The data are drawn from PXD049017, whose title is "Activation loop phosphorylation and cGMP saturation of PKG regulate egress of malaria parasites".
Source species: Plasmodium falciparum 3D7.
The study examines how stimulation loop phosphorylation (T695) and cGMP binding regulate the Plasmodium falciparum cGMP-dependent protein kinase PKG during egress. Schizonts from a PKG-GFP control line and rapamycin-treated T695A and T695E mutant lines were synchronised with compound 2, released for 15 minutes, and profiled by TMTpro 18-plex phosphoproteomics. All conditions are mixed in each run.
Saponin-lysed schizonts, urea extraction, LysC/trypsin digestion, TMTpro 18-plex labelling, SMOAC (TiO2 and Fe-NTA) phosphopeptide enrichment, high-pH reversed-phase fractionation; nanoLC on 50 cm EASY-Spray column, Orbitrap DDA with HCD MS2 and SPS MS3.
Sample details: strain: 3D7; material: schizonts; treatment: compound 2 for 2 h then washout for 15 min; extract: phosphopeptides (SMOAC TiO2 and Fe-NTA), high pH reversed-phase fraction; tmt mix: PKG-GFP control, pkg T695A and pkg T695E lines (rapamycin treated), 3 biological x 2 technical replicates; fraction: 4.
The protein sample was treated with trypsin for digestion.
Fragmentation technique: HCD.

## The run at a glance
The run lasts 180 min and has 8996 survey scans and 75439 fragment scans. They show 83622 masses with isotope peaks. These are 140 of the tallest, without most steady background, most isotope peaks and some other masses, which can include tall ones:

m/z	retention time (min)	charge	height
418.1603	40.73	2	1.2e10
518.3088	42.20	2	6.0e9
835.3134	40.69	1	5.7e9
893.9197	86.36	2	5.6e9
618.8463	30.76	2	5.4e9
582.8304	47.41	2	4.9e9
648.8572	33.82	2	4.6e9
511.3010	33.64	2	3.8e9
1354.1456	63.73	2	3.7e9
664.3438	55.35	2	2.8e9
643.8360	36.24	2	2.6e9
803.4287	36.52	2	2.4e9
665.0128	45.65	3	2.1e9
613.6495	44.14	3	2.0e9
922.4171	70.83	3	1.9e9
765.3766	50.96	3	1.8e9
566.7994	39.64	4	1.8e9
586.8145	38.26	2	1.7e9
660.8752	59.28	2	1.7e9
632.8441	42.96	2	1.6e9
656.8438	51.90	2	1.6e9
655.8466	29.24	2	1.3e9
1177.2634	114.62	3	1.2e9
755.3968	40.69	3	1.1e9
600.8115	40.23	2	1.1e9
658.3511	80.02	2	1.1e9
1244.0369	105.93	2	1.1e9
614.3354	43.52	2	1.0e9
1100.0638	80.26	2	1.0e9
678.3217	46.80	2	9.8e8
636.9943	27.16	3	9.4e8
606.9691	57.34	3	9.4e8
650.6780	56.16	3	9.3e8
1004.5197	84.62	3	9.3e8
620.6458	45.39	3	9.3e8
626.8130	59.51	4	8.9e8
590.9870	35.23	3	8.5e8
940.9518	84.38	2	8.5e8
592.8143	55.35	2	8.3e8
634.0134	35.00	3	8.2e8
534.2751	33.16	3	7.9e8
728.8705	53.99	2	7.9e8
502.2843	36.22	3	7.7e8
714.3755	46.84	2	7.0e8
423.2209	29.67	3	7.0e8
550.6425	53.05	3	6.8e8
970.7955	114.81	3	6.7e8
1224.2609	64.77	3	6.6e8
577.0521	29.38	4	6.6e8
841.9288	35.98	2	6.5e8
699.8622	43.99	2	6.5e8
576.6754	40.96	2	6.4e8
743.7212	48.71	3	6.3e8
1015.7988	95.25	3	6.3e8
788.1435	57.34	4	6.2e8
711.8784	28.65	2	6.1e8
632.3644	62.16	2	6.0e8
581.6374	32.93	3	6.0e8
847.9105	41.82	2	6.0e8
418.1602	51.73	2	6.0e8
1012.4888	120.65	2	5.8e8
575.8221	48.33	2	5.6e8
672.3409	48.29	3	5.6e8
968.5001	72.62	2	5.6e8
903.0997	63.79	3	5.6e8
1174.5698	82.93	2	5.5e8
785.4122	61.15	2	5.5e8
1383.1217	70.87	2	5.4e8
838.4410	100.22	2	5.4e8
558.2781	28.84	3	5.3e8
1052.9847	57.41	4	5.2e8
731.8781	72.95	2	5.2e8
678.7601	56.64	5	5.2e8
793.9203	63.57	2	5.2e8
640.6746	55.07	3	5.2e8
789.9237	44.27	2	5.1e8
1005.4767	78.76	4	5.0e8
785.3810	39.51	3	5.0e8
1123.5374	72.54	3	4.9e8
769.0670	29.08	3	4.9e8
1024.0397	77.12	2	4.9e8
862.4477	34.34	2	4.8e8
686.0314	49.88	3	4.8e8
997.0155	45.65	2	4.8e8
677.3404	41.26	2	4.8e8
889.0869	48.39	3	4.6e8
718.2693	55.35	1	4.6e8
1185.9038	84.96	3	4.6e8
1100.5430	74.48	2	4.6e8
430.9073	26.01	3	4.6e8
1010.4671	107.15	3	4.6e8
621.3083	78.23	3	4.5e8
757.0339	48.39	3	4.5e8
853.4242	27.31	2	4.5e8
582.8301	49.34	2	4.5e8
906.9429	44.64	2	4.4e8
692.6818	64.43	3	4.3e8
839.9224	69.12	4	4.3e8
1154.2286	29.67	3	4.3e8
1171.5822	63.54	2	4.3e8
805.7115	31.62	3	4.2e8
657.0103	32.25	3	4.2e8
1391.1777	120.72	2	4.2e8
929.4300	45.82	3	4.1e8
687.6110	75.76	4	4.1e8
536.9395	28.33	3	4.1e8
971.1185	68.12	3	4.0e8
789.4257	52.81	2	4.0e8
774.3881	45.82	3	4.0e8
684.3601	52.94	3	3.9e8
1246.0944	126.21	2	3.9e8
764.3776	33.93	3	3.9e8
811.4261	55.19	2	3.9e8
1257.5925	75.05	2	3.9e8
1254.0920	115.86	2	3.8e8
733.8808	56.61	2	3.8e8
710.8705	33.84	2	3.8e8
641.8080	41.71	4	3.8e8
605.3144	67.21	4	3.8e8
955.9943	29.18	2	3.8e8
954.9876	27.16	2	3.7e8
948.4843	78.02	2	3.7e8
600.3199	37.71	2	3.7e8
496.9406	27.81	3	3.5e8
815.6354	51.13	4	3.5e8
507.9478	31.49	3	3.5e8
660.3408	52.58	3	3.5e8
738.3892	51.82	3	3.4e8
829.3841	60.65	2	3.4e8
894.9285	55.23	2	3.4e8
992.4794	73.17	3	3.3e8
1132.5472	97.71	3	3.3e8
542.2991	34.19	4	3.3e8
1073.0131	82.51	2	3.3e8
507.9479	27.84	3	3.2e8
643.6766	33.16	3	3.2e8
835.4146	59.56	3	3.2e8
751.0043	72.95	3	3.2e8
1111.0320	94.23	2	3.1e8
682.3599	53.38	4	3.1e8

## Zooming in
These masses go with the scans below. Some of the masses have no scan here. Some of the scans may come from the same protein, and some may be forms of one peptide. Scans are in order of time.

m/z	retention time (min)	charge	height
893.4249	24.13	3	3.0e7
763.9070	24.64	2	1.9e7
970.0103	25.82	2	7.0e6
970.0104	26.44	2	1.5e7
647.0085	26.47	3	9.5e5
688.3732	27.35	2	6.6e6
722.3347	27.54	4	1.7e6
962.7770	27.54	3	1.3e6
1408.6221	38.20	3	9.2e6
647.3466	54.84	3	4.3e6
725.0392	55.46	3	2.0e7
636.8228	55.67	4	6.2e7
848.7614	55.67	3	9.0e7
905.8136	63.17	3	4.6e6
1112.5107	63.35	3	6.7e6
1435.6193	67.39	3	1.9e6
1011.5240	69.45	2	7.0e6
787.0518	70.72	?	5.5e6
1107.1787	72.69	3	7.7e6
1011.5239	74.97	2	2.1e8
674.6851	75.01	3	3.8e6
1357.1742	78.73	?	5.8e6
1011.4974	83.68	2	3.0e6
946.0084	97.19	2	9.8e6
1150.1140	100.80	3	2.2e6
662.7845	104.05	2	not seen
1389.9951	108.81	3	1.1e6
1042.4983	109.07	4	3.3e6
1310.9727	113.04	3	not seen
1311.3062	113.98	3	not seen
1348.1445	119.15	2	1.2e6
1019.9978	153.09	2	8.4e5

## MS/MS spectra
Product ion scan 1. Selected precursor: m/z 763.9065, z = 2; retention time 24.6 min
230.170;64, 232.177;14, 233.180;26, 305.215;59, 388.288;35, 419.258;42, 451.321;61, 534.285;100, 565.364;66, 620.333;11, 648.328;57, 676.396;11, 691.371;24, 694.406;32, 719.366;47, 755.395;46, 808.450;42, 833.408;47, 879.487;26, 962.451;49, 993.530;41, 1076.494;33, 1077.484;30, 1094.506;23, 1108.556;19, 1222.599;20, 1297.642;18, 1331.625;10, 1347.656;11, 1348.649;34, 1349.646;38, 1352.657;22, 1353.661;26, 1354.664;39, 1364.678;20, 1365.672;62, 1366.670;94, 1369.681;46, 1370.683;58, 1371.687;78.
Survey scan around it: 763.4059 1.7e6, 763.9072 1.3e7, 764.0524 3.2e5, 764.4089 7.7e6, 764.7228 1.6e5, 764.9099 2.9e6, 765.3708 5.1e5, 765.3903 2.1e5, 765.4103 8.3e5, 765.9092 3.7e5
Sequence: [TMTpro]-NDNANENK[TMTpro]
Probability correct: 99%
Explained peaks:
451.321	y1
565.364	y2
694.406	y3
808.450	y4
879.487	y5
993.530	y6
1108.556	y7
419.258	b1
534.285	b2
648.328	b3
719.366	b4
833.408	b5
962.451	b6
1076.494	b7
676.396	y3-H2O
620.333	a3
691.371	a4
755.395	precursor-NH3++
305.215	tag ion

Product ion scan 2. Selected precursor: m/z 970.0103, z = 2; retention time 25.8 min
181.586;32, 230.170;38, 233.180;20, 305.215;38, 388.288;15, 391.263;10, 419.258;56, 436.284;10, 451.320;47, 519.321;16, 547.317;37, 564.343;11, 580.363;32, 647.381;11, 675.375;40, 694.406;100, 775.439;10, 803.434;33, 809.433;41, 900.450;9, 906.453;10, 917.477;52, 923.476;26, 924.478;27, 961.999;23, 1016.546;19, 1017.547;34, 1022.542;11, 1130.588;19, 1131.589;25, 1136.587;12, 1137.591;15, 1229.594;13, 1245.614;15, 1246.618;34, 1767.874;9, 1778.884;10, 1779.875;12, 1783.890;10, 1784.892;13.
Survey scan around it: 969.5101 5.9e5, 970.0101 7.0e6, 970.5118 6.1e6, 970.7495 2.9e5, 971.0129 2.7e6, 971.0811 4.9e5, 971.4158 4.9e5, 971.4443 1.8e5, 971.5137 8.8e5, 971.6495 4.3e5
Sequence: [TMTpro]-NQQQNVNN[Deamidated]NEK[TMTpro]
Probability correct: 99%
Explained peaks:
451.320	y1
580.363	y2
694.406	y3
809.433	y4
923.476	y5
1022.542	y6
1136.587	y7
419.258	b1
547.317	b2
675.375	b3
803.434	b4
917.477	b5
1016.546	b6
1130.588	b7
1245.614	b8
906.453	y5-NH3
900.450	b5-NH3
391.263	a1
519.321	a2
647.381	a3
775.439	a4
305.215	tag ion
924.478	y5 iso1
1131.589	b7 iso1
1137.591	y7 iso1

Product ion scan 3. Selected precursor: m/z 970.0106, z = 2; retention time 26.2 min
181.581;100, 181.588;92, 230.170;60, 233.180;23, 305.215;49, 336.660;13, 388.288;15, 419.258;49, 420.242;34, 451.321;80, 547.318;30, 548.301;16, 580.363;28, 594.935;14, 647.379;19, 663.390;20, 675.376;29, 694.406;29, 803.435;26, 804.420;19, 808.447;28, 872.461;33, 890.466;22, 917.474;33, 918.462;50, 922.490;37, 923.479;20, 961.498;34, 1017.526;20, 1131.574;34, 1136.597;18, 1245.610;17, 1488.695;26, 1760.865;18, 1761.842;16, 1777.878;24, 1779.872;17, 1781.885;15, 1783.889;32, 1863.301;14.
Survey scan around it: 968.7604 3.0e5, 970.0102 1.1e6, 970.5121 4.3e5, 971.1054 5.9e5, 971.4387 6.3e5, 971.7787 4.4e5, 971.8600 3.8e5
The same precursor as scan 2 and at about the same time. A modification may sit on another residue here, which would move the fragments between the two sites. The peaks in common include that scan's b2, b3, b4, b8, y1, y2, y3 and y7.
Sequence: [TMTpro]-NQQQN[Deamidated]VNNNEK[TMTpro]
Probability correct: 90%
Also possible: [TMTpro]-NQQQNVN[Deamidated]NNEK[TMTpro] - 5%
The site of the modification is ambiguous.
Explained peaks, assuming the first:
451.321	y1
580.363	y2
694.406	y3
808.447	y4
922.490	y5
1136.597	y7
419.258	b1
547.318	b2
675.376	b3
803.435	b4
918.462	b5
1017.526	b6
1131.574	b7
1245.610	b8
1488.695	b10
647.379	a3
890.466	a5
961.498	precursor-NH3++
305.215	tag ion

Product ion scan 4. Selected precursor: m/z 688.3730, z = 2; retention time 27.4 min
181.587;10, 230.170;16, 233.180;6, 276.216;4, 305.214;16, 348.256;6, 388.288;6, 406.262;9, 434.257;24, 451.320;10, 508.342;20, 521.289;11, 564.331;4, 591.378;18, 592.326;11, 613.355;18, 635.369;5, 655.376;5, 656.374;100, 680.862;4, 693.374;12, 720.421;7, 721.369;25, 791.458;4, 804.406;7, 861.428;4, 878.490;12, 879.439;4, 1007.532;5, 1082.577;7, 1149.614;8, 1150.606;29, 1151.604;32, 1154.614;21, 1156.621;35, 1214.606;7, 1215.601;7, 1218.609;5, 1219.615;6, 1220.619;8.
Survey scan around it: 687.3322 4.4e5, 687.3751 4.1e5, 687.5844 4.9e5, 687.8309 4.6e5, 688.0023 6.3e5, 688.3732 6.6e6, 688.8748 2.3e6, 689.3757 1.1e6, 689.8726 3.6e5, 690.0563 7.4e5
Sequence: [TMTpro]-ESAEM[Oxidation]GK[TMTpro]
Probability correct: 99%
Explained peaks:
451.320	y1
508.342	y2
655.376	y3
434.257	b1
521.289	b2
592.326	b3
721.369	b4
591.378	y3-CH4SO
720.421	y4-CH4SO
791.458	y5-CH4SO
878.490	y6-CH4SO
804.406	b5-CH4SO
861.428	b6-CH4SO
406.262	a1
564.331	a3
693.374	a4
656.374	precursor-CH4SO++
305.214	tag ion

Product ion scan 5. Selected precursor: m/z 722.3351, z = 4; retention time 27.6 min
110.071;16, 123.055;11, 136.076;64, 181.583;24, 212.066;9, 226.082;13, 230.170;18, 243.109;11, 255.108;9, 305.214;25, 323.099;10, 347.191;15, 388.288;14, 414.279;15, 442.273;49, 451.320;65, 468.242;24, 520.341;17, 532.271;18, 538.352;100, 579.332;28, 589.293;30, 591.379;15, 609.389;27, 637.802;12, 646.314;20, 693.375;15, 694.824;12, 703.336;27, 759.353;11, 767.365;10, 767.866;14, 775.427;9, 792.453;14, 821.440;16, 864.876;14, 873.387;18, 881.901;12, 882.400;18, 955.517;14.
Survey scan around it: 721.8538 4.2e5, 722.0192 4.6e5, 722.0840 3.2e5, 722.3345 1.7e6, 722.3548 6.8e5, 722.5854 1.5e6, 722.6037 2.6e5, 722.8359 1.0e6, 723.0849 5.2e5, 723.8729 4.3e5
Sequence: [TMTpro]-HHNQNQNNNQNDAYS[Phospho]NASK[TMTpro]
Probability correct: 90%
Also possible: [TMTpro]-HHNQNQNNNQNDAYSNAS[Phospho]K[TMTpro] - 5%
The site of the modification is ambiguous.
Explained peaks, assuming the first:
451.320	y1
538.352	y2
609.389	y3
442.273	b1
579.332	b2
693.375	b3
347.191	b3++
821.440	b4
468.242	b5++
532.271	b6++
589.293	b7++
646.314	b8++
703.336	b9++
767.365	b10++
881.901	b12++
520.341	y2-H2O
591.379	y3-H2O
792.453	y5-H3PO4
955.517	y6-H3PO4
637.802	b8-NH3++
694.824	b9-NH3++
414.279	a1
243.109	internal-NQ
110.071	imm(H)
136.076	imm(Y)
305.214	tag ion
767.866	b10++ iso1
882.400	b12++ iso1

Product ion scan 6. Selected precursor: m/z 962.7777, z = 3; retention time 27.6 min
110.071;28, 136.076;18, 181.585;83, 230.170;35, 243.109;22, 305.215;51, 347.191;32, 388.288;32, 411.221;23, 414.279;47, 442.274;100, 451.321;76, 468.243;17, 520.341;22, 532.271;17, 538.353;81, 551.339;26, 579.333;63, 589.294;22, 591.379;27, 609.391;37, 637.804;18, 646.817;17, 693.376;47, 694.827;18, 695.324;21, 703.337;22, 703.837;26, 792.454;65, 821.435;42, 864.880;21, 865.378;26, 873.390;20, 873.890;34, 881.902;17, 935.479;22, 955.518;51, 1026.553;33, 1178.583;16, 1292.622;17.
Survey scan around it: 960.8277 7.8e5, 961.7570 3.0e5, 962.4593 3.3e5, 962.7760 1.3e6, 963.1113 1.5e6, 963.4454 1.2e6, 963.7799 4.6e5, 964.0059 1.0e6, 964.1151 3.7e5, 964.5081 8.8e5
The same neutral mass as scan 5, at another charge and at about the same time. The peaks in common include scan 5's b5++, b6++, b7++, b9++, b12++, y1, y2 and y3.
Sequence: [TMTpro]-HHNQNQNNNQNDAYS[Phospho]NASK[TMTpro]
Probability correct: 90%
Also possible: [TMTpro]-HHNQNQNNNQNDAYSNAS[Phospho]K[TMTpro] - 10%
The site of the modification is ambiguous.
Explained peaks, assuming the first:
451.321	y1
538.353	y2
609.391	y3
442.274	b1
579.333	b2
693.376	b3
347.191	b3++
821.435	b4
411.221	b4++
935.479	b5
468.243	b5++
532.271	b6++
589.294	b7++
703.337	b9++
881.902	b12++
520.341	y2-H2O
591.379	y3-H2O
792.454	y5-H3PO4
955.518	y6-H3PO4
1026.553	y7-H3PO4
637.804	b8-NH3++
694.827	b9-NH3++
414.279	a1
551.339	a2
243.109	internal-NQ
110.071	imm(H)
136.076	imm(Y)
305.215	tag ion
695.324	b9-NH3++ iso1
703.837	b9++ iso1

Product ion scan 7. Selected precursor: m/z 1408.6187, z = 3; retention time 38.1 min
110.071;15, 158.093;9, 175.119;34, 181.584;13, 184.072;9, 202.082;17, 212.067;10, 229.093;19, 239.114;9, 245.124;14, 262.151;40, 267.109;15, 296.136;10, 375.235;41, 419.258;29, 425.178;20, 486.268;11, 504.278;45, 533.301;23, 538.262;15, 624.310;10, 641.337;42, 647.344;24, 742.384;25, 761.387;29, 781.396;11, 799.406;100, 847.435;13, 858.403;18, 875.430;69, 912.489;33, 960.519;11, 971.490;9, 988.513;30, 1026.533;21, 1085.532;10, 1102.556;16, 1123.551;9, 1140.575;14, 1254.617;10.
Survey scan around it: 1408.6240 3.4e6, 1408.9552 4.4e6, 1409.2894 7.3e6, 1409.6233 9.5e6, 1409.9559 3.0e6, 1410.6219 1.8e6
Sequence: [TMTpro]-NNNNNINSNSSSNSNNFDDEQNNNNNNIGTHEISR
Probability correct: 99%
Explained peaks:
175.119	y1
262.151	y2
375.235	y3
504.278	y4
641.337	y5
742.384	y6
799.406	y7
912.489	y8
1026.533	y9
1140.575	y10
1254.617	y11
419.258	b1
533.301	b2
647.344	b3
761.387	b4
875.430	b5
988.513	b6
1102.556	b7
158.093	y1-NH3
245.124	y2-NH3
486.268	y4-H2O
624.310	y5-NH3
781.396	y7-H2O
1123.551	y10-NH3
858.403	b5-NH3
971.490	b6-NH3
1085.532	b7-NH3
847.435	a5
960.519	a6
184.072	internal-NS-H2O
202.082	internal-NS
229.093	internal-NN
239.114	internal-TH
267.109	internal-HE
296.136	internal-GTH
425.178	internal-GTHE
110.071	imm(H)

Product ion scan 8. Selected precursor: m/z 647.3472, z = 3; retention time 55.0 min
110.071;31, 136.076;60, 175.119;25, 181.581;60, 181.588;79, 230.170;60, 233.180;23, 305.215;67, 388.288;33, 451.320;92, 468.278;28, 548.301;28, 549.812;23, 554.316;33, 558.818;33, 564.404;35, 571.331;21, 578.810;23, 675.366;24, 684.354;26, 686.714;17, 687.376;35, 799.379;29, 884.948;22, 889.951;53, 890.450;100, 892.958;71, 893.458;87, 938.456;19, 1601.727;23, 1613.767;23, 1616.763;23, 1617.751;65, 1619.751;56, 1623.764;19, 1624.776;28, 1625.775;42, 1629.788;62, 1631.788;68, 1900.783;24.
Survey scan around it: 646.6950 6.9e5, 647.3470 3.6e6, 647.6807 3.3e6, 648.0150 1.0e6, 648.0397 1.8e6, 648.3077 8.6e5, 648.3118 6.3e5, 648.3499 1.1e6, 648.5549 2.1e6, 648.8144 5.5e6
Sequence: [TMTpro]-YSEDRYEEIK[TMTpro]
Probability correct: 99%
Explained peaks:
451.320	y1
564.404	y2
571.331	y6++
468.278	b1
684.354	b3
799.379	b4
938.456	b5-NH3
136.076	imm(Y)
305.215	tag ion

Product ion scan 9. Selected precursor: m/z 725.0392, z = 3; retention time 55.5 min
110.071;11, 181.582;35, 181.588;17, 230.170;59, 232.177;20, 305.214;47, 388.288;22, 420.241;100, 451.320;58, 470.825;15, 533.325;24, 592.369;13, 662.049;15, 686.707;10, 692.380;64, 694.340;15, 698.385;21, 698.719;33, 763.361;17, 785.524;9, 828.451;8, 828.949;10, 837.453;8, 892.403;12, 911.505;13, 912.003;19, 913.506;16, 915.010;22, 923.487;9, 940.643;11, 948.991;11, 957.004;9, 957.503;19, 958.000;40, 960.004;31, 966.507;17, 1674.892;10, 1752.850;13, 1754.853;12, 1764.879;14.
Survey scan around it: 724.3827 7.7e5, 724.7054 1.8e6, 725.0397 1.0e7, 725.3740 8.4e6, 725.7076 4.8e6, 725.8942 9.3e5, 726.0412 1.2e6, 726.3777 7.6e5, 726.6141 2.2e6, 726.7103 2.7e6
Sequence: none found

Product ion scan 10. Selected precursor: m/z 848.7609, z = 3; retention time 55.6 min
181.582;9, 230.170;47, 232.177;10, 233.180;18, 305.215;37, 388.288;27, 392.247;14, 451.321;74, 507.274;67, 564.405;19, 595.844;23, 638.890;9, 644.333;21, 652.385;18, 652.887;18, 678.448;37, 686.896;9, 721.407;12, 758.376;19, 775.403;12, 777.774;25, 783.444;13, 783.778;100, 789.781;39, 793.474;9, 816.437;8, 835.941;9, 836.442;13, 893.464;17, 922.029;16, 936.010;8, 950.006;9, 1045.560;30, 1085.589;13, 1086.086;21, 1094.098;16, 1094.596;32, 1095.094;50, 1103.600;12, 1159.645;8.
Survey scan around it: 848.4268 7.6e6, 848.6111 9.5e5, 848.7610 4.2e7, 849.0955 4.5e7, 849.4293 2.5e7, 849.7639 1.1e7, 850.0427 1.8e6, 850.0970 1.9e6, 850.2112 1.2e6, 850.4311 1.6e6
Sequence: [TMTpro]-SDHNK[TMTpro]LS[Phospho]S[Phospho]NDNIK[TMTpro]
Probability correct: 99%
Explained peaks:
451.321	y1
564.405	y2
678.448	y3
793.474	y4
392.247	b1
507.274	b2
644.333	b3
758.376	b4
595.844	b5++
652.385	b6++
686.896	b7-H3PO4++
305.215	tag ion
652.887	b6++ iso1

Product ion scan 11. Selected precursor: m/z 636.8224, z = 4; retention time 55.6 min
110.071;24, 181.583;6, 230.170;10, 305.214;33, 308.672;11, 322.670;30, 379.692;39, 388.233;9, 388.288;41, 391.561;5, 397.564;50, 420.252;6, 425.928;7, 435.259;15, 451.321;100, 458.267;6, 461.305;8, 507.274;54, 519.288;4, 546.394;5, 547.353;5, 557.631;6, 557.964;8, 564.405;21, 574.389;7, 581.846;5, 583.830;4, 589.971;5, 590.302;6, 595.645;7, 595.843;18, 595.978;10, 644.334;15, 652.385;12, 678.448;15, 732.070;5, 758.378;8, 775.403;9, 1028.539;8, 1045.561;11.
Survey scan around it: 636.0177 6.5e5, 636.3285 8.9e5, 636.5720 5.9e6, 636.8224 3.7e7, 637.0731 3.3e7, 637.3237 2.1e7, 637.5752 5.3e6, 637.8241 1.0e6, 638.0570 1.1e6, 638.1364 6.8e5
The same neutral mass as scan 10, at another charge and at about the same time. Recurring here: scan 10's b2, b3, b4, b5++, b6++, y1, y2 and y3.
Sequence: [TMTpro]-SDHNK[TMTpro]LS[Phospho]S[Phospho]NDNIK[TMTpro]
Probability correct: 99%
Explained peaks:
451.321	y1
564.405	y2
678.448	y3
507.274	b2
644.334	b3
322.670	b3++
758.378	b4
379.692	b4++
595.843	b5++
397.564	b5+++
652.385	b6++
435.259	b6+++
546.394	y2-H2O
388.233	y4-H2O++
547.353	internal-NK[TMTpro]
110.071	imm(H)
305.214	tag ion

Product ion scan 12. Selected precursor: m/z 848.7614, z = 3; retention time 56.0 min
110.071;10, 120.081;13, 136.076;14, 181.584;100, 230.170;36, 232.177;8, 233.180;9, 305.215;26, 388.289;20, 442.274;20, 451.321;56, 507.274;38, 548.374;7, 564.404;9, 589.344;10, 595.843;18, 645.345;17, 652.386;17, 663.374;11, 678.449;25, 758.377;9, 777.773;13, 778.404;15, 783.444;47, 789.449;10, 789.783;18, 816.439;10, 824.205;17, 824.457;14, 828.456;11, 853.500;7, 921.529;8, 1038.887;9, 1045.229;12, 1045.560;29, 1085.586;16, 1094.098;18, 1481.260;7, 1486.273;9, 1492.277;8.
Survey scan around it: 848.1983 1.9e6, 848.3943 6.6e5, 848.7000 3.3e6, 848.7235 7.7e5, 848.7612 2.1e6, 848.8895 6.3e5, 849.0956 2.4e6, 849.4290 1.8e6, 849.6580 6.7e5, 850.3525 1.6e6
Same precursor as scan 10 and at about the same time. Recurring here: scan 10's b2, b4, b5++, b6++, y1, y2 and y3.
Sequence: [TMTpro]-SDHNK[TMTpro]LS[Phospho]S[Phospho]NDNIK[TMTpro]
Probability correct: 99%
Explained peaks:
451.321	y1
564.404	y2
678.449	y3
507.274	b2
758.377	b4
595.843	b5++
652.386	b6++
110.071	imm(H)
305.215	tag ion

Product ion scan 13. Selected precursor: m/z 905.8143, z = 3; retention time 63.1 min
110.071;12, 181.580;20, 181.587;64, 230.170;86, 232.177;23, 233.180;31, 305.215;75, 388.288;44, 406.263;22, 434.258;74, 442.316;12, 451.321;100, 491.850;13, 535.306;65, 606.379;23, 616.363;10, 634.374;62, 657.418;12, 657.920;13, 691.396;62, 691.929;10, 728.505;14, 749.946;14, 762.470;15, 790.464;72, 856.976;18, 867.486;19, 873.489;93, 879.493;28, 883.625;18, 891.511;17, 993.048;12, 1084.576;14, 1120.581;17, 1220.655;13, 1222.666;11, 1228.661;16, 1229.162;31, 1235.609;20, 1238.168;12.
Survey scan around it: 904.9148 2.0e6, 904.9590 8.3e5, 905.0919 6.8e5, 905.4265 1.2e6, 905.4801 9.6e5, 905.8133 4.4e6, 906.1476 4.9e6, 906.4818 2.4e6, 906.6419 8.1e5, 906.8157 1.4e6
Sequence: [TMTpro]-ETVGVTNDDS[Phospho]TTEVK[TMTpro]K[TMTpro]
Probability correct: 70%
Also possible: [TMTpro]-ETVGVTNDDST[Phospho]TEVK[TMTpro]K[TMTpro] - 15%; [TMTpro]-ETVGVTNDDSTT[Phospho]EVK[TMTpro]K[TMTpro] - 15%
The site of the modification is ambiguous.
Explained peaks, assuming the first:
451.321	y1
883.625	y2
442.316	y2++
491.850	y3++
657.418	y6++
434.258	b1
535.306	b2
634.374	b3
691.396	b4
790.464	b5
891.511	b6
1120.581	b8
1235.609	b9
691.929	y7-H3PO4++
616.363	b3-H2O
406.263	a1
606.379	a3
762.470	a5
305.215	tag ion
657.920	y6++ iso1

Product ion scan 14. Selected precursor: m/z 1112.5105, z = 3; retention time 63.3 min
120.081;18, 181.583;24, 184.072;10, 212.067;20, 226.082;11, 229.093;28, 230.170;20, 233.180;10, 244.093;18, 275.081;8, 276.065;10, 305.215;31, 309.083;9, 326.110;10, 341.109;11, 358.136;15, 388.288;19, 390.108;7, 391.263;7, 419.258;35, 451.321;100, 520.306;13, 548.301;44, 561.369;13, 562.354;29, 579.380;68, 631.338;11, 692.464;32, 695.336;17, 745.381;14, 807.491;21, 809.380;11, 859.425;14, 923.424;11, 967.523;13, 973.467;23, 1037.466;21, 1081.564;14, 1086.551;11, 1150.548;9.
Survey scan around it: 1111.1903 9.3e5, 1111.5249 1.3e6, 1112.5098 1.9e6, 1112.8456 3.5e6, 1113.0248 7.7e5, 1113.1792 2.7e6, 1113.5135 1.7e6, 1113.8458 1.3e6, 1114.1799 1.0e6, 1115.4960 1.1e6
Sequence: [TMTpro]-NEM[Oxidation]NNNLNNEFNNNEENC[Carbamidomethyl]DIQK[TMTpro]
Probability correct: 99%
Explained peaks:
451.321	y1
579.380	y2
692.464	y3
807.491	y4
967.523	y5
1081.564	y6
419.258	b1
548.301	b2
695.336	b3
809.380	b4
923.424	b5
1037.466	b6
1150.548	b7
561.369	y2-H2O
562.354	y2-NH3
631.338	b3-CH4SO
745.381	b4-CH4SO
859.425	b5-CH4SO
973.467	b6-CH4SO
1086.551	b7-CH4SO
391.263	a1
520.306	a2
226.082	internal-NE-H2O
229.093	internal-NN
244.093	internal-NE
275.081	internal-NC[Carbamidomethyl]
276.065	internal-C[Carbamidomethyl]D
358.136	internal-NNE
390.108	internal-NC[Carbamidomethyl]D
120.081	imm(F)
305.215	tag ion

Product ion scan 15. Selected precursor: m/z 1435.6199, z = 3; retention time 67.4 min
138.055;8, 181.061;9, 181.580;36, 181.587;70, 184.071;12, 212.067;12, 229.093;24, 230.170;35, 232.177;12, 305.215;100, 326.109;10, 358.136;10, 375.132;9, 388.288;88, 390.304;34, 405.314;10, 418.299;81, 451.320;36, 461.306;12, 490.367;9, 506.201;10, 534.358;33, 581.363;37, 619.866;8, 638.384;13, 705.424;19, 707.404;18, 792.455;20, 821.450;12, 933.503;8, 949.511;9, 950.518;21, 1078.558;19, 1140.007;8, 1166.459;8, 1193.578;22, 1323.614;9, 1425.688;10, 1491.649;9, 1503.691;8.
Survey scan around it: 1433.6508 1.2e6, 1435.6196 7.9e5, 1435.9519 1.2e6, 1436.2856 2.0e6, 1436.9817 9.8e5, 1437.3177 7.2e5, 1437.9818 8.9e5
Sequence: not identified

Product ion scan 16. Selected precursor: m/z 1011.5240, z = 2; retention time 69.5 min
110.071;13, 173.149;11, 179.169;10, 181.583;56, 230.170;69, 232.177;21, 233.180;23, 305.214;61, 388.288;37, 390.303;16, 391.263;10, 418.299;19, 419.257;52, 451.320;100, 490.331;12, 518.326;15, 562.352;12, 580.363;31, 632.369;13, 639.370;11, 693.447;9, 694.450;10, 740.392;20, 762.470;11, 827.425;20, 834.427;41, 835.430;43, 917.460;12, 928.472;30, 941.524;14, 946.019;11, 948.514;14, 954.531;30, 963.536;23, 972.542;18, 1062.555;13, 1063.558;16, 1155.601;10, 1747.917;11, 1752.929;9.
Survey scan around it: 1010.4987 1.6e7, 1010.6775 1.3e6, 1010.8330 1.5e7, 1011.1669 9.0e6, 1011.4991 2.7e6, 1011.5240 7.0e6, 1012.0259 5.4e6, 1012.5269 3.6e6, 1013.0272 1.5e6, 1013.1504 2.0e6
Sequence: [TMTpro]-NVNSDINTS[Phospho]IEK[TMTpro]
Probability correct: 90%
Also possible: [TMTpro]-NVNSDINT[Phospho]SIEK[TMTpro] - 10%
The site of the modification is ambiguous.
Explained peaks, assuming the first:
451.320	y1
580.363	y2
693.447	y3
419.257	b1
518.326	b2
632.369	b3
834.427	b5
562.352	y2-H2O
762.470	y4-H3PO4
391.263	a1
490.331	a2
305.214	tag ion
835.430	b5 iso1

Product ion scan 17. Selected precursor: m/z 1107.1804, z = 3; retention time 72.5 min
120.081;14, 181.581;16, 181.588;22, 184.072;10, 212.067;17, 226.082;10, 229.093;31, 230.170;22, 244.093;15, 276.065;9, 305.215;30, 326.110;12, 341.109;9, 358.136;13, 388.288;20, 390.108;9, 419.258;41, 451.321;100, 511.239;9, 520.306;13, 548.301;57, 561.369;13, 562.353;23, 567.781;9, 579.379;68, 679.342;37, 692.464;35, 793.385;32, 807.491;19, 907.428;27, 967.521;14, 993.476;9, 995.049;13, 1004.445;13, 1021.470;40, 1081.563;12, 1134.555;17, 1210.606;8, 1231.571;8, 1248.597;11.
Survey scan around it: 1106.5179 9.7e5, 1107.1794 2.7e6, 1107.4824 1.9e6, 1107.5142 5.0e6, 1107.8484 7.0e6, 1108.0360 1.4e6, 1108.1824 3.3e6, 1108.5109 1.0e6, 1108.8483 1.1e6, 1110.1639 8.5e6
Against scan 14, this peptide measures about 15.99 Da lighter. Shared peaks include that scan's b1, b2, y1, y2, y3, y4, y5 and y6. Moved by the same mass: that scan's b3 to 679.342, b4 to 793.385, b5 to 907.428, b6 to 1021.470, b7 to 1134.555.
Sequence: [TMTpro]-NEMNNNLNNEFNNNEENC[Carbamidomethyl]DIQK[TMTpro]
Probability correct: 99%
Explained peaks:
451.321	y1
579.379	y2
692.464	y3
807.491	y4
967.521	y5
1081.563	y6
1210.606	y7
419.258	b1
548.301	b2
679.342	b3
793.385	b4
907.428	b5
1021.470	b6
1134.555	b7
1248.597	b8
561.369	y2-H2O
562.353	y2-NH3
1004.445	b6-NH3
1231.571	b8-NH3
520.306	a2
993.476	a6
226.082	internal-NE-H2O
229.093	internal-NN
244.093	internal-NE
276.065	internal-C[Carbamidomethyl]D
358.136	internal-NNE
390.108	internal-NC[Carbamidomethyl]D
120.081	imm(F)
305.215	tag ion

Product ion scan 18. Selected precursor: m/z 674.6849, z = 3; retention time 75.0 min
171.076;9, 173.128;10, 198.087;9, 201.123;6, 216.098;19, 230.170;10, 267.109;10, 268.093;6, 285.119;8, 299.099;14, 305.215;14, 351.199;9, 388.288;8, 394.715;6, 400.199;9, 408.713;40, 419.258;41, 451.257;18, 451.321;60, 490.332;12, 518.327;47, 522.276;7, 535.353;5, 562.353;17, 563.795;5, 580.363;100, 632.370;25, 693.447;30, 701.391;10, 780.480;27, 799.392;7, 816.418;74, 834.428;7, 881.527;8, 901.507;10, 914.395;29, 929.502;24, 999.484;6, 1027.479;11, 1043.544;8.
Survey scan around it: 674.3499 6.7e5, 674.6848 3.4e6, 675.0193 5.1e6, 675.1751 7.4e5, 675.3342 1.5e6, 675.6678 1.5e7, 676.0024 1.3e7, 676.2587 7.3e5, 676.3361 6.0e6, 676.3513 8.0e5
Same neutral mass as scan 16, in a different charge state, but 5 min later. A modification may sit on another residue here, which would move the fragments between the two sites. Recurring here: that scan's b1, b2, b3, y1, y2 and y3.
Sequence: [TMTpro]-NVNS[Phospho]DINTSIEK[TMTpro]
Probability correct: 99%
Explained peaks:
451.321	y1
580.363	y2
693.447	y3
780.480	y4
881.527	y5
419.258	b1
518.327	b2
632.370	b3
914.395	b5
1027.479	b6
562.353	y2-H2O
701.391	b4-H3PO4
816.418	b5-H3PO4
929.502	b6-H3PO4
1043.544	b7-H3PO4
490.332	a2
999.484	a6
173.128	internal-SI-CO
198.087	internal-NT-H2O
201.123	internal-SI
216.098	internal-NT
305.215	tag ion

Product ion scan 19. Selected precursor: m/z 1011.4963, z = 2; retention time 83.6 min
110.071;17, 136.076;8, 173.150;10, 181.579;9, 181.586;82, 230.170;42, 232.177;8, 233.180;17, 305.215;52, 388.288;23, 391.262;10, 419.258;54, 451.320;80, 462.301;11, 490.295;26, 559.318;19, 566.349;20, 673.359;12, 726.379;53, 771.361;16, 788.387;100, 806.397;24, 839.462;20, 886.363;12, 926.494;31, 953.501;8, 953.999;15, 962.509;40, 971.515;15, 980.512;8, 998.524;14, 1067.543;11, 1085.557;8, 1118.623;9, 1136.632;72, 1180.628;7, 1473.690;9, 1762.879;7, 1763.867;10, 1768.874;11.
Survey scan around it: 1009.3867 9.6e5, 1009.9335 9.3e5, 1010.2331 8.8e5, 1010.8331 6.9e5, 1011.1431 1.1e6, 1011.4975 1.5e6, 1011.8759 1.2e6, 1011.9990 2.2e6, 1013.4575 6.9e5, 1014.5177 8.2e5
Sequence: [TMTpro]-NAS[Phospho]NDPLSIC[Carbamidomethyl]DK[TMTpro]
Probability correct: 99%
Explained peaks:
451.320	y1
566.349	y2
726.379	y3
839.462	y4
926.494	y5
1136.632	y7
419.258	b1
490.295	b2
886.363	b5
1118.623	y7-H2O
559.318	b3-H3PO4
673.359	b4-H3PO4
788.387	b5-H3PO4
998.524	b7-H3PO4
1085.557	b8-H3PO4
1473.690	b11-H3PO4
391.262	a1
462.301	a2
962.509	precursor-H3PO4++
305.215	tag ion

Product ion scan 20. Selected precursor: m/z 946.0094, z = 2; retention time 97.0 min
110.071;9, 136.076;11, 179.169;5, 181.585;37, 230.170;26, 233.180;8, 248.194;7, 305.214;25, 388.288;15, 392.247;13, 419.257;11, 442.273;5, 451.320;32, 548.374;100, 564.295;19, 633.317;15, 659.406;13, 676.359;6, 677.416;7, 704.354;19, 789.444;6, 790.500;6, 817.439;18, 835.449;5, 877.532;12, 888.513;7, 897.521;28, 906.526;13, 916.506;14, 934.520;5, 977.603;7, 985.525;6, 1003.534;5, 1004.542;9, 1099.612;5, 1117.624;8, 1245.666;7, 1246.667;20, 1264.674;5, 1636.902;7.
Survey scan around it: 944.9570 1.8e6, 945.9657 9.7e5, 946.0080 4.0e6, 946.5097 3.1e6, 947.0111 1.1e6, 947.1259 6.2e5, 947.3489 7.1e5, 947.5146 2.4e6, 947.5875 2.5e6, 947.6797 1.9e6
Sequence: [TMTpro]-SGDS[Phospho]ALVSLEPK[TMTpro]
Probability correct: 98%
Explained peaks:
451.320	y1
548.374	y2
677.416	y3
790.500	y4
877.532	y5
392.247	b1
564.295	b3
659.406	y3-H2O
633.317	b4-H3PO4
704.354	b5-H3PO4
817.439	b6-H3PO4
916.506	b7-H3PO4
1003.534	b8-H3PO4
1245.666	b10-H3PO4
305.214	tag ion

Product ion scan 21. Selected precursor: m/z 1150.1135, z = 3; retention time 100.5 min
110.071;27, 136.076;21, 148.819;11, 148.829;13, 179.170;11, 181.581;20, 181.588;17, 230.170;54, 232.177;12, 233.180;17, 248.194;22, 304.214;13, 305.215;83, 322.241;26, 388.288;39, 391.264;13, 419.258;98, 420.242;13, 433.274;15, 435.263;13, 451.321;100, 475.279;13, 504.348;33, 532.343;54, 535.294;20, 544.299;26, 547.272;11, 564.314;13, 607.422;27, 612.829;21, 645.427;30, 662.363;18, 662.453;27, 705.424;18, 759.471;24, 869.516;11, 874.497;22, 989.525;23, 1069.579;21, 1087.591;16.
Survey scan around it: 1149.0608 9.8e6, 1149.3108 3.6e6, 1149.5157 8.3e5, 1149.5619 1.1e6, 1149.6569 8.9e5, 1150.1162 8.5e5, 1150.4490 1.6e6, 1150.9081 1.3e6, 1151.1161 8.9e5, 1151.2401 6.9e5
Sequence: no reliable match

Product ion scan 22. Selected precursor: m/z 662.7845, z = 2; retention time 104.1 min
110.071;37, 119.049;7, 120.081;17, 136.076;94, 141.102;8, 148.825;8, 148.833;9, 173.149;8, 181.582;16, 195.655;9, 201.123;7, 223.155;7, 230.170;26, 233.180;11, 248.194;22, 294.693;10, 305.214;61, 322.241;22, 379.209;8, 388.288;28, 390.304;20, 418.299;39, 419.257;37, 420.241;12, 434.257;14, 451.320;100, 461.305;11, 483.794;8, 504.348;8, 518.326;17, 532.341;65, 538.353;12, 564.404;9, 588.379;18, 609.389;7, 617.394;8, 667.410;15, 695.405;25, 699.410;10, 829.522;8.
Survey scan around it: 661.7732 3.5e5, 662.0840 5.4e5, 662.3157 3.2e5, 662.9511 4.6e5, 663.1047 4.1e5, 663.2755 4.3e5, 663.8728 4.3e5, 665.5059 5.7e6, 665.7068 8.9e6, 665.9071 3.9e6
Sequence: no reliable match

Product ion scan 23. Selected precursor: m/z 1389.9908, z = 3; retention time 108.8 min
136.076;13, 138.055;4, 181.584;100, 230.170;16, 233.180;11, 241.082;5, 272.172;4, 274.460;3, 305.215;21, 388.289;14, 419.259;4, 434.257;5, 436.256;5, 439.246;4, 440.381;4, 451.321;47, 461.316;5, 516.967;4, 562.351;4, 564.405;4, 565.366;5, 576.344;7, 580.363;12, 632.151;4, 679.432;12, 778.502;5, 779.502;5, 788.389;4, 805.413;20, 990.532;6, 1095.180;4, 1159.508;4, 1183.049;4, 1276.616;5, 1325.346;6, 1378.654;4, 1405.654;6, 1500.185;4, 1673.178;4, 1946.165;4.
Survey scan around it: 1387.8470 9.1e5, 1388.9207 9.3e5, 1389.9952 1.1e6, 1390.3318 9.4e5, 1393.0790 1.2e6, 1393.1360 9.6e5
Sequence: [TMTpro]-RDNDNVEEEPAC[Carbamidomethyl]FLK[TMTpro]DT[Phospho]T[Phospho]DEELVVEK[TMTpro] via the M+1 peak
Probability correct: 90%
Explained peaks:
451.321	y1
580.363	y2
679.432	y3
778.502	y4
461.316	b1
576.344	b2
805.413	b4
1276.616	b8
1405.654	b9
562.351	y2-H2O
788.389	b4-NH3
305.215	tag ion
779.502	y4 iso1

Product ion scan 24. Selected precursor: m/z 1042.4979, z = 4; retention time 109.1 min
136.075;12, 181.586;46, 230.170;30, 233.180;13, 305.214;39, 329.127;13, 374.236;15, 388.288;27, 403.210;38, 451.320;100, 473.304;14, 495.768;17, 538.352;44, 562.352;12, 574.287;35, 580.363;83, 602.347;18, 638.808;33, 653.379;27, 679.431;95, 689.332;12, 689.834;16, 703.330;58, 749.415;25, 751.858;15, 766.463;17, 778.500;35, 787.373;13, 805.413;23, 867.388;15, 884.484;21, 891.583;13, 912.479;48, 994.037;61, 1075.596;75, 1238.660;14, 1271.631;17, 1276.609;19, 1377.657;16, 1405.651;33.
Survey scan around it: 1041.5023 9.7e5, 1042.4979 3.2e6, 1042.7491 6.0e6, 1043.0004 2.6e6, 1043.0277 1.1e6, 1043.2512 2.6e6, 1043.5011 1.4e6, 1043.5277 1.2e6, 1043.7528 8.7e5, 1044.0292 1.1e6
Sequence: [TMTpro]-RDNDNVEEEPAC[Carbamidomethyl]FLK[TMTpro]DT[Phospho]T[Phospho]DEELVVEK[TMTpro]
Probability correct: 90%
Explained peaks:
451.320	y1
580.363	y2
679.431	y3
778.500	y4
891.583	y5
805.413	b4
403.210	b4++
574.287	b7++
1276.609	b8
638.808	b8++
1405.651	b9
703.330	b9++
751.858	b10++
787.373	b11++
867.388	b12++
562.352	y2-H2O
1377.657	a9
329.127	internal-PAC[Carbamidomethyl]
305.214	tag ion

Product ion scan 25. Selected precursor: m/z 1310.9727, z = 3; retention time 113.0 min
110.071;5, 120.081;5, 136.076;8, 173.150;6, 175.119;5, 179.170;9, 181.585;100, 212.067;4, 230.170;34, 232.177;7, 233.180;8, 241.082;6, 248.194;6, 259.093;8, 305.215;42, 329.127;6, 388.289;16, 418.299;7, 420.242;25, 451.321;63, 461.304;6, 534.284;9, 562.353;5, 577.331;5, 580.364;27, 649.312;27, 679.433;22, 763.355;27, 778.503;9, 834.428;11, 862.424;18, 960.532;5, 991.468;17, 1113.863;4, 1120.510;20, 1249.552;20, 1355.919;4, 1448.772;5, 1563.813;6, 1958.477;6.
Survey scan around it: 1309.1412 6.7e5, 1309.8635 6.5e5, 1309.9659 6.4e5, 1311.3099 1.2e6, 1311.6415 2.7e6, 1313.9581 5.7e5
Against scan 24, this peptide measures about 236.07 Da lighter. The peaks in common include that scan's y1, y2, y3 and y4.
Sequence: [TMTpro]-DNDNVEEEPAC[Carbamidomethyl]FLK[TMTpro]DTT[Phospho]DEELVVEK[TMTpro]
Probability correct: 65%
Also possible: [TMTpro]-DNDNVEEEPAC[Carbamidomethyl]FLK[TMTpro]DT[Phospho]TDEELVVEK[TMTpro] - 35%
The site of the modification is ambiguous.
Explained peaks, assuming the first:
451.321	y1
580.364	y2
679.433	y3
778.503	y4
420.242	b1
534.284	b2
649.312	b3
763.355	b4
862.424	b5
991.468	b6
1120.510	b7
1249.552	b8
562.353	y2-H2O
1448.772	y10-H3PO4
1563.813	y11-H3PO4
834.428	a5
241.082	internal-EE-H2O
259.093	internal-EE
329.127	internal-PAC[Carbamidomethyl]
120.081	imm(F)
305.215	tag ion

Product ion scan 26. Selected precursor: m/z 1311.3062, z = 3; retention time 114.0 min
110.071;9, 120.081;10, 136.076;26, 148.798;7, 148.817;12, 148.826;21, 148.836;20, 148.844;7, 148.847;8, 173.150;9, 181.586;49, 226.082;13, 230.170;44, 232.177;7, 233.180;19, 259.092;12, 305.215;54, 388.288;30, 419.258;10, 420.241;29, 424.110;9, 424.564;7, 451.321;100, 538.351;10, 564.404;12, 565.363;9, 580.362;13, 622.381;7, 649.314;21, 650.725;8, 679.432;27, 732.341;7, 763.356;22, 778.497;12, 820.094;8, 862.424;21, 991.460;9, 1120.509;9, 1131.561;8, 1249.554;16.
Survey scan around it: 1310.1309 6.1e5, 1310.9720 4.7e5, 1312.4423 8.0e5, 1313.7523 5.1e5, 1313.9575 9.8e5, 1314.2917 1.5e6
Sequence: [TMTpro]-DNDNVEEEPAC[Carbamidomethyl]FLK[TMTpro]DTT[Phospho]DEELVVEK[TMTpro] via the M+1 peak
Probability correct: 50%
Also possible: [TMTpro]-DNDNVEEEPAC[Carbamidomethyl]FLK[TMTpro]DT[Phospho]TDEELVVEK[TMTpro] via the M+1 peak - 40%
The site of the modification is ambiguous.
Explained peaks, assuming the first:
451.321	y1
580.362	y2
679.432	y3
778.497	y4
420.241	b1
649.314	b3
763.356	b4
862.424	b5
991.460	b6
1120.509	b7
1249.554	b8
120.081	imm(F)
305.215	tag ion

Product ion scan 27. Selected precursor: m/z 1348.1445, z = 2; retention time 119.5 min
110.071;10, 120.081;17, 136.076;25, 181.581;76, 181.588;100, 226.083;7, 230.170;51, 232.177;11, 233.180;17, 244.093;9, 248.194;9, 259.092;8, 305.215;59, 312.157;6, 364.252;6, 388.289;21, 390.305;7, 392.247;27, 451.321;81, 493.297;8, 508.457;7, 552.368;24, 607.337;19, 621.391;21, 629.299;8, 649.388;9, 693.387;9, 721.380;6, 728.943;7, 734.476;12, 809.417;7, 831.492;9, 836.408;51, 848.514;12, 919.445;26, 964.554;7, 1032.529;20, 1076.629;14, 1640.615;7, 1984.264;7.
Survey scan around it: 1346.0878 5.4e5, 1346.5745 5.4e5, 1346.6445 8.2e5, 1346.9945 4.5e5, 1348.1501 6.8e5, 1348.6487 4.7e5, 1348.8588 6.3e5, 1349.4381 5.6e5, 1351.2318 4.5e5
Sequence: [TMTpro]-STNNDM[Oxidation]LFYDLDNLS[Phospho]TK[TMTpro]
Probability correct: 90%
Explained peaks:
451.321	y1
552.368	y2
392.247	b1
493.297	b2
607.337	b3
721.380	b4
836.408	b5
621.391	y3-H3PO4
734.476	y4-H3PO4
848.514	y5-H3PO4
1076.629	y7-H3PO4
919.445	b6-CH4SO
1032.529	b7-CH4SO
364.252	a1
693.387	a4
120.081	imm(F)
136.076	imm(Y)
305.215	tag ion

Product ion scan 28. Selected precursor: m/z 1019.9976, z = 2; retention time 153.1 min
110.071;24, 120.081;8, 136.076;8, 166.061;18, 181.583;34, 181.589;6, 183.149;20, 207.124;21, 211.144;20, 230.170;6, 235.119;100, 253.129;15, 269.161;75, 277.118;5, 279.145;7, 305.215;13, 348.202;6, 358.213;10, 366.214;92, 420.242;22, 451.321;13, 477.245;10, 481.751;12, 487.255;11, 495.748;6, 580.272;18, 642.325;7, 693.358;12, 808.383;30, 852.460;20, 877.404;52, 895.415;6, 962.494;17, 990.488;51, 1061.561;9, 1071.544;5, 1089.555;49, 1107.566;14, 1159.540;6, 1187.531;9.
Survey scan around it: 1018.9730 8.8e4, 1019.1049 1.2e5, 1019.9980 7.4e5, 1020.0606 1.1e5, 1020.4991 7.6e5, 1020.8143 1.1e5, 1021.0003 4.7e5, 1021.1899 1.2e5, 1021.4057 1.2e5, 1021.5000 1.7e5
Sequence: [TMTpro]-DC[Carbamidomethyl]IDS[Phospho]IVPIFEPHI
Probability correct: 99%
Explained peaks:
269.161	y2
366.214	y3
642.325	y5
852.460	y7
420.242	b1
580.272	b2
693.358	b3
808.383	b4
1187.531	b7
348.202	y3-H2O
477.245	y4-H2O
877.404	b5-H3PO4
990.488	b6-H3PO4
1089.555	b7-H3PO4
1159.540	a7
183.149	internal-PI-CO
207.124	internal-PH-CO
211.144	internal-PI
235.119	internal-PH
277.118	internal-FE
358.213	internal-PIF
487.255	internal-PIFE
110.071	imm(H)
120.081	imm(F)
305.215	tag ion

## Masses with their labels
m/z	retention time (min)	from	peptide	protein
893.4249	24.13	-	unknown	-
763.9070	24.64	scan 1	[TMTpro]-NDNANENK[TMTpro]	V-type proton ATPase subunit (Q8IKJ0)
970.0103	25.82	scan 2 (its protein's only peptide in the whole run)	[TMTpro]-NQQQNVNN[Deamidated]NEK[TMTpro]	GPI-anchored micronemal antigen (Q8IBB9) (rests on one peptide)
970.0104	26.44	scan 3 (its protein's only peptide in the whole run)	[TMTpro]-NQQQN[Deamidated]VNNNEK[TMTpro] (site uncertain)	GPI-anchored micronemal antigen (Q8IBB9) (rests on one peptide)
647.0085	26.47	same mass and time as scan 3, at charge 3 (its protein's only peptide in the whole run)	[TMTpro]-NQQQN[Deamidated]VNNNEK[TMTpro] (site uncertain)	GPI-anchored micronemal antigen (Q8IBB9) (rests on one peptide)
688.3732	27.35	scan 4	[TMTpro]-ESAEM[Oxidation]GK[TMTpro]	Elongation factor 1-alpha (Q8I0P6)
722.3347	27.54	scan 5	[TMTpro]-HHNQNQNNNQNDAYS[Phospho]NASK[TMTpro] (site uncertain)	CSC1-like protein, putative (Q8I4T2)
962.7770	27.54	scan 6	[TMTpro]-HHNQNQNNNQNDAYS[Phospho]NASK[TMTpro] (site uncertain)	CSC1-like protein, putative (Q8I4T2)
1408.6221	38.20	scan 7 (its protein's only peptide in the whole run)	[TMTpro]-NNNNNINSNSSSNSNNFDDEQNNNNNNIGTHEISR	Glycerol-3-phosphate dehydrogenase (O97245) (rests on one peptide)
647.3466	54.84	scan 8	[TMTpro]-YSEDRYEEIK[TMTpro]	Elongation factor 1-alpha (Q8I0P6)
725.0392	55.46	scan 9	unknown	-
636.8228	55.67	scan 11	[TMTpro]-SDHNK[TMTpro]LS[Phospho]S[Phospho]NDNIK[TMTpro]	CSC1-like protein, putative (Q8I4T2)
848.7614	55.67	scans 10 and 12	[TMTpro]-SDHNK[TMTpro]LS[Phospho]S[Phospho]NDNIK[TMTpro]	CSC1-like protein, putative (Q8I4T2)
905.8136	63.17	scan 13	[TMTpro]-ETVGVTNDDS[Phospho]TTEVK[TMTpro]K[TMTpro] (site uncertain)	CSC1-like protein, putative (Q8I4T2)
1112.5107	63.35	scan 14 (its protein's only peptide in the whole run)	[TMTpro]-NEM[Oxidation]NNNLNNEFNNNEENC[Carbamidomethyl]DIQK[TMTpro]	GPI-anchored micronemal antigen (Q8IBB9) (rests on one peptide)
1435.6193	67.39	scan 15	unknown	-
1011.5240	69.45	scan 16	[TMTpro]-NVNSDINTS[Phospho]IEK[TMTpro] (site uncertain)	CSC1-like protein, putative (Q8I4T2)
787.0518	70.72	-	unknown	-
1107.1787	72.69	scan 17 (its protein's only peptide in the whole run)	[TMTpro]-NEMNNNLNNEFNNNEENC[Carbamidomethyl]DIQK[TMTpro]	GPI-anchored micronemal antigen (Q8IBB9) (rests on one peptide)
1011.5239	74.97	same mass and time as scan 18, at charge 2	[TMTpro]-NVNS[Phospho]DINTSIEK[TMTpro]	CSC1-like protein, putative (Q8I4T2)
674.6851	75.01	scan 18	[TMTpro]-NVNS[Phospho]DINTSIEK[TMTpro]	CSC1-like protein, putative (Q8I4T2)
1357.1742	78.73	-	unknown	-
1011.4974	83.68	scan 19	[TMTpro]-NAS[Phospho]NDPLSIC[Carbamidomethyl]DK[TMTpro]	CSC1-like protein, putative (Q8I4T2)
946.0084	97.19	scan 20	[TMTpro]-SGDS[Phospho]ALVSLEPK[TMTpro]	Elongation factor 1-alpha (Q8I0P6)
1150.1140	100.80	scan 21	unknown	-
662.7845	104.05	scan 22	unknown	-
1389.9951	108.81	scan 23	[TMTpro]-RDNDNVEEEPAC[Carbamidomethyl]FLK[TMTpro]DT[Phospho]T[Phospho]DEELVVEK[TMTpro] via the M+1 peak	CSC1-like protein, putative (Q8I4T2)
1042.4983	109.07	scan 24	[TMTpro]-RDNDNVEEEPAC[Carbamidomethyl]FLK[TMTpro]DT[Phospho]T[Phospho]DEELVVEK[TMTpro]	CSC1-like protein, putative (Q8I4T2)
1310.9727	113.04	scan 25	[TMTpro]-DNDNVEEEPAC[Carbamidomethyl]FLK[TMTpro]DTT[Phospho]DEELVVEK[TMTpro] (site uncertain)	CSC1-like protein, putative (Q8I4T2)
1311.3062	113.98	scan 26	[TMTpro]-DNDNVEEEPAC[Carbamidomethyl]FLK[TMTpro]DTT[Phospho]DEELVVEK[TMTpro] via the M+1 peak (site uncertain)	CSC1-like protein, putative (Q8I4T2)
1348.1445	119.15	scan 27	[TMTpro]-STNNDM[Oxidation]LFYDLDNLS[Phospho]TK[TMTpro]	CSC1-like protein, putative (Q8I4T2)
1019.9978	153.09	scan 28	[TMTpro]-DC[Carbamidomethyl]IDS[Phospho]IVPIFEPHI	V-type proton ATPase subunit (Q8IKJ0)

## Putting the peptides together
- Scans 1 and 28: 2 peptides of V-type proton ATPase subunit (PF3D7_1464700, Q8IKJ0). These scans cover residues 301-308 and 369-382 of its 382 residues.
- Scans 2, 3, 14 and 17: 2 peptides of GPI-anchored micronemal antigen (PF3D7_0828800, Q8IBB9). These scans cover residues 51-72 and 367-377 of its 738 residues.
- Scans 4, 8 and 20: 3 peptides of Elongation factor 1-alpha (PF3D7_1357000, Q8I0P6). These scans cover residues 45-51, 160-169 and 382-393 of its 443 residues.
- Scans 5, 6, 10, 11, 12, 13, 16, 18, 19, 23, 24, 25, 26 and 27: 8 peptides of CSC1-like protein, putative (PF3D7_1250200, Q8I4T2). These scans cover residues 59-74, 280-291, 337-349, 360-378, 388-399, 509-534 and 560-576 of its 1039 residues.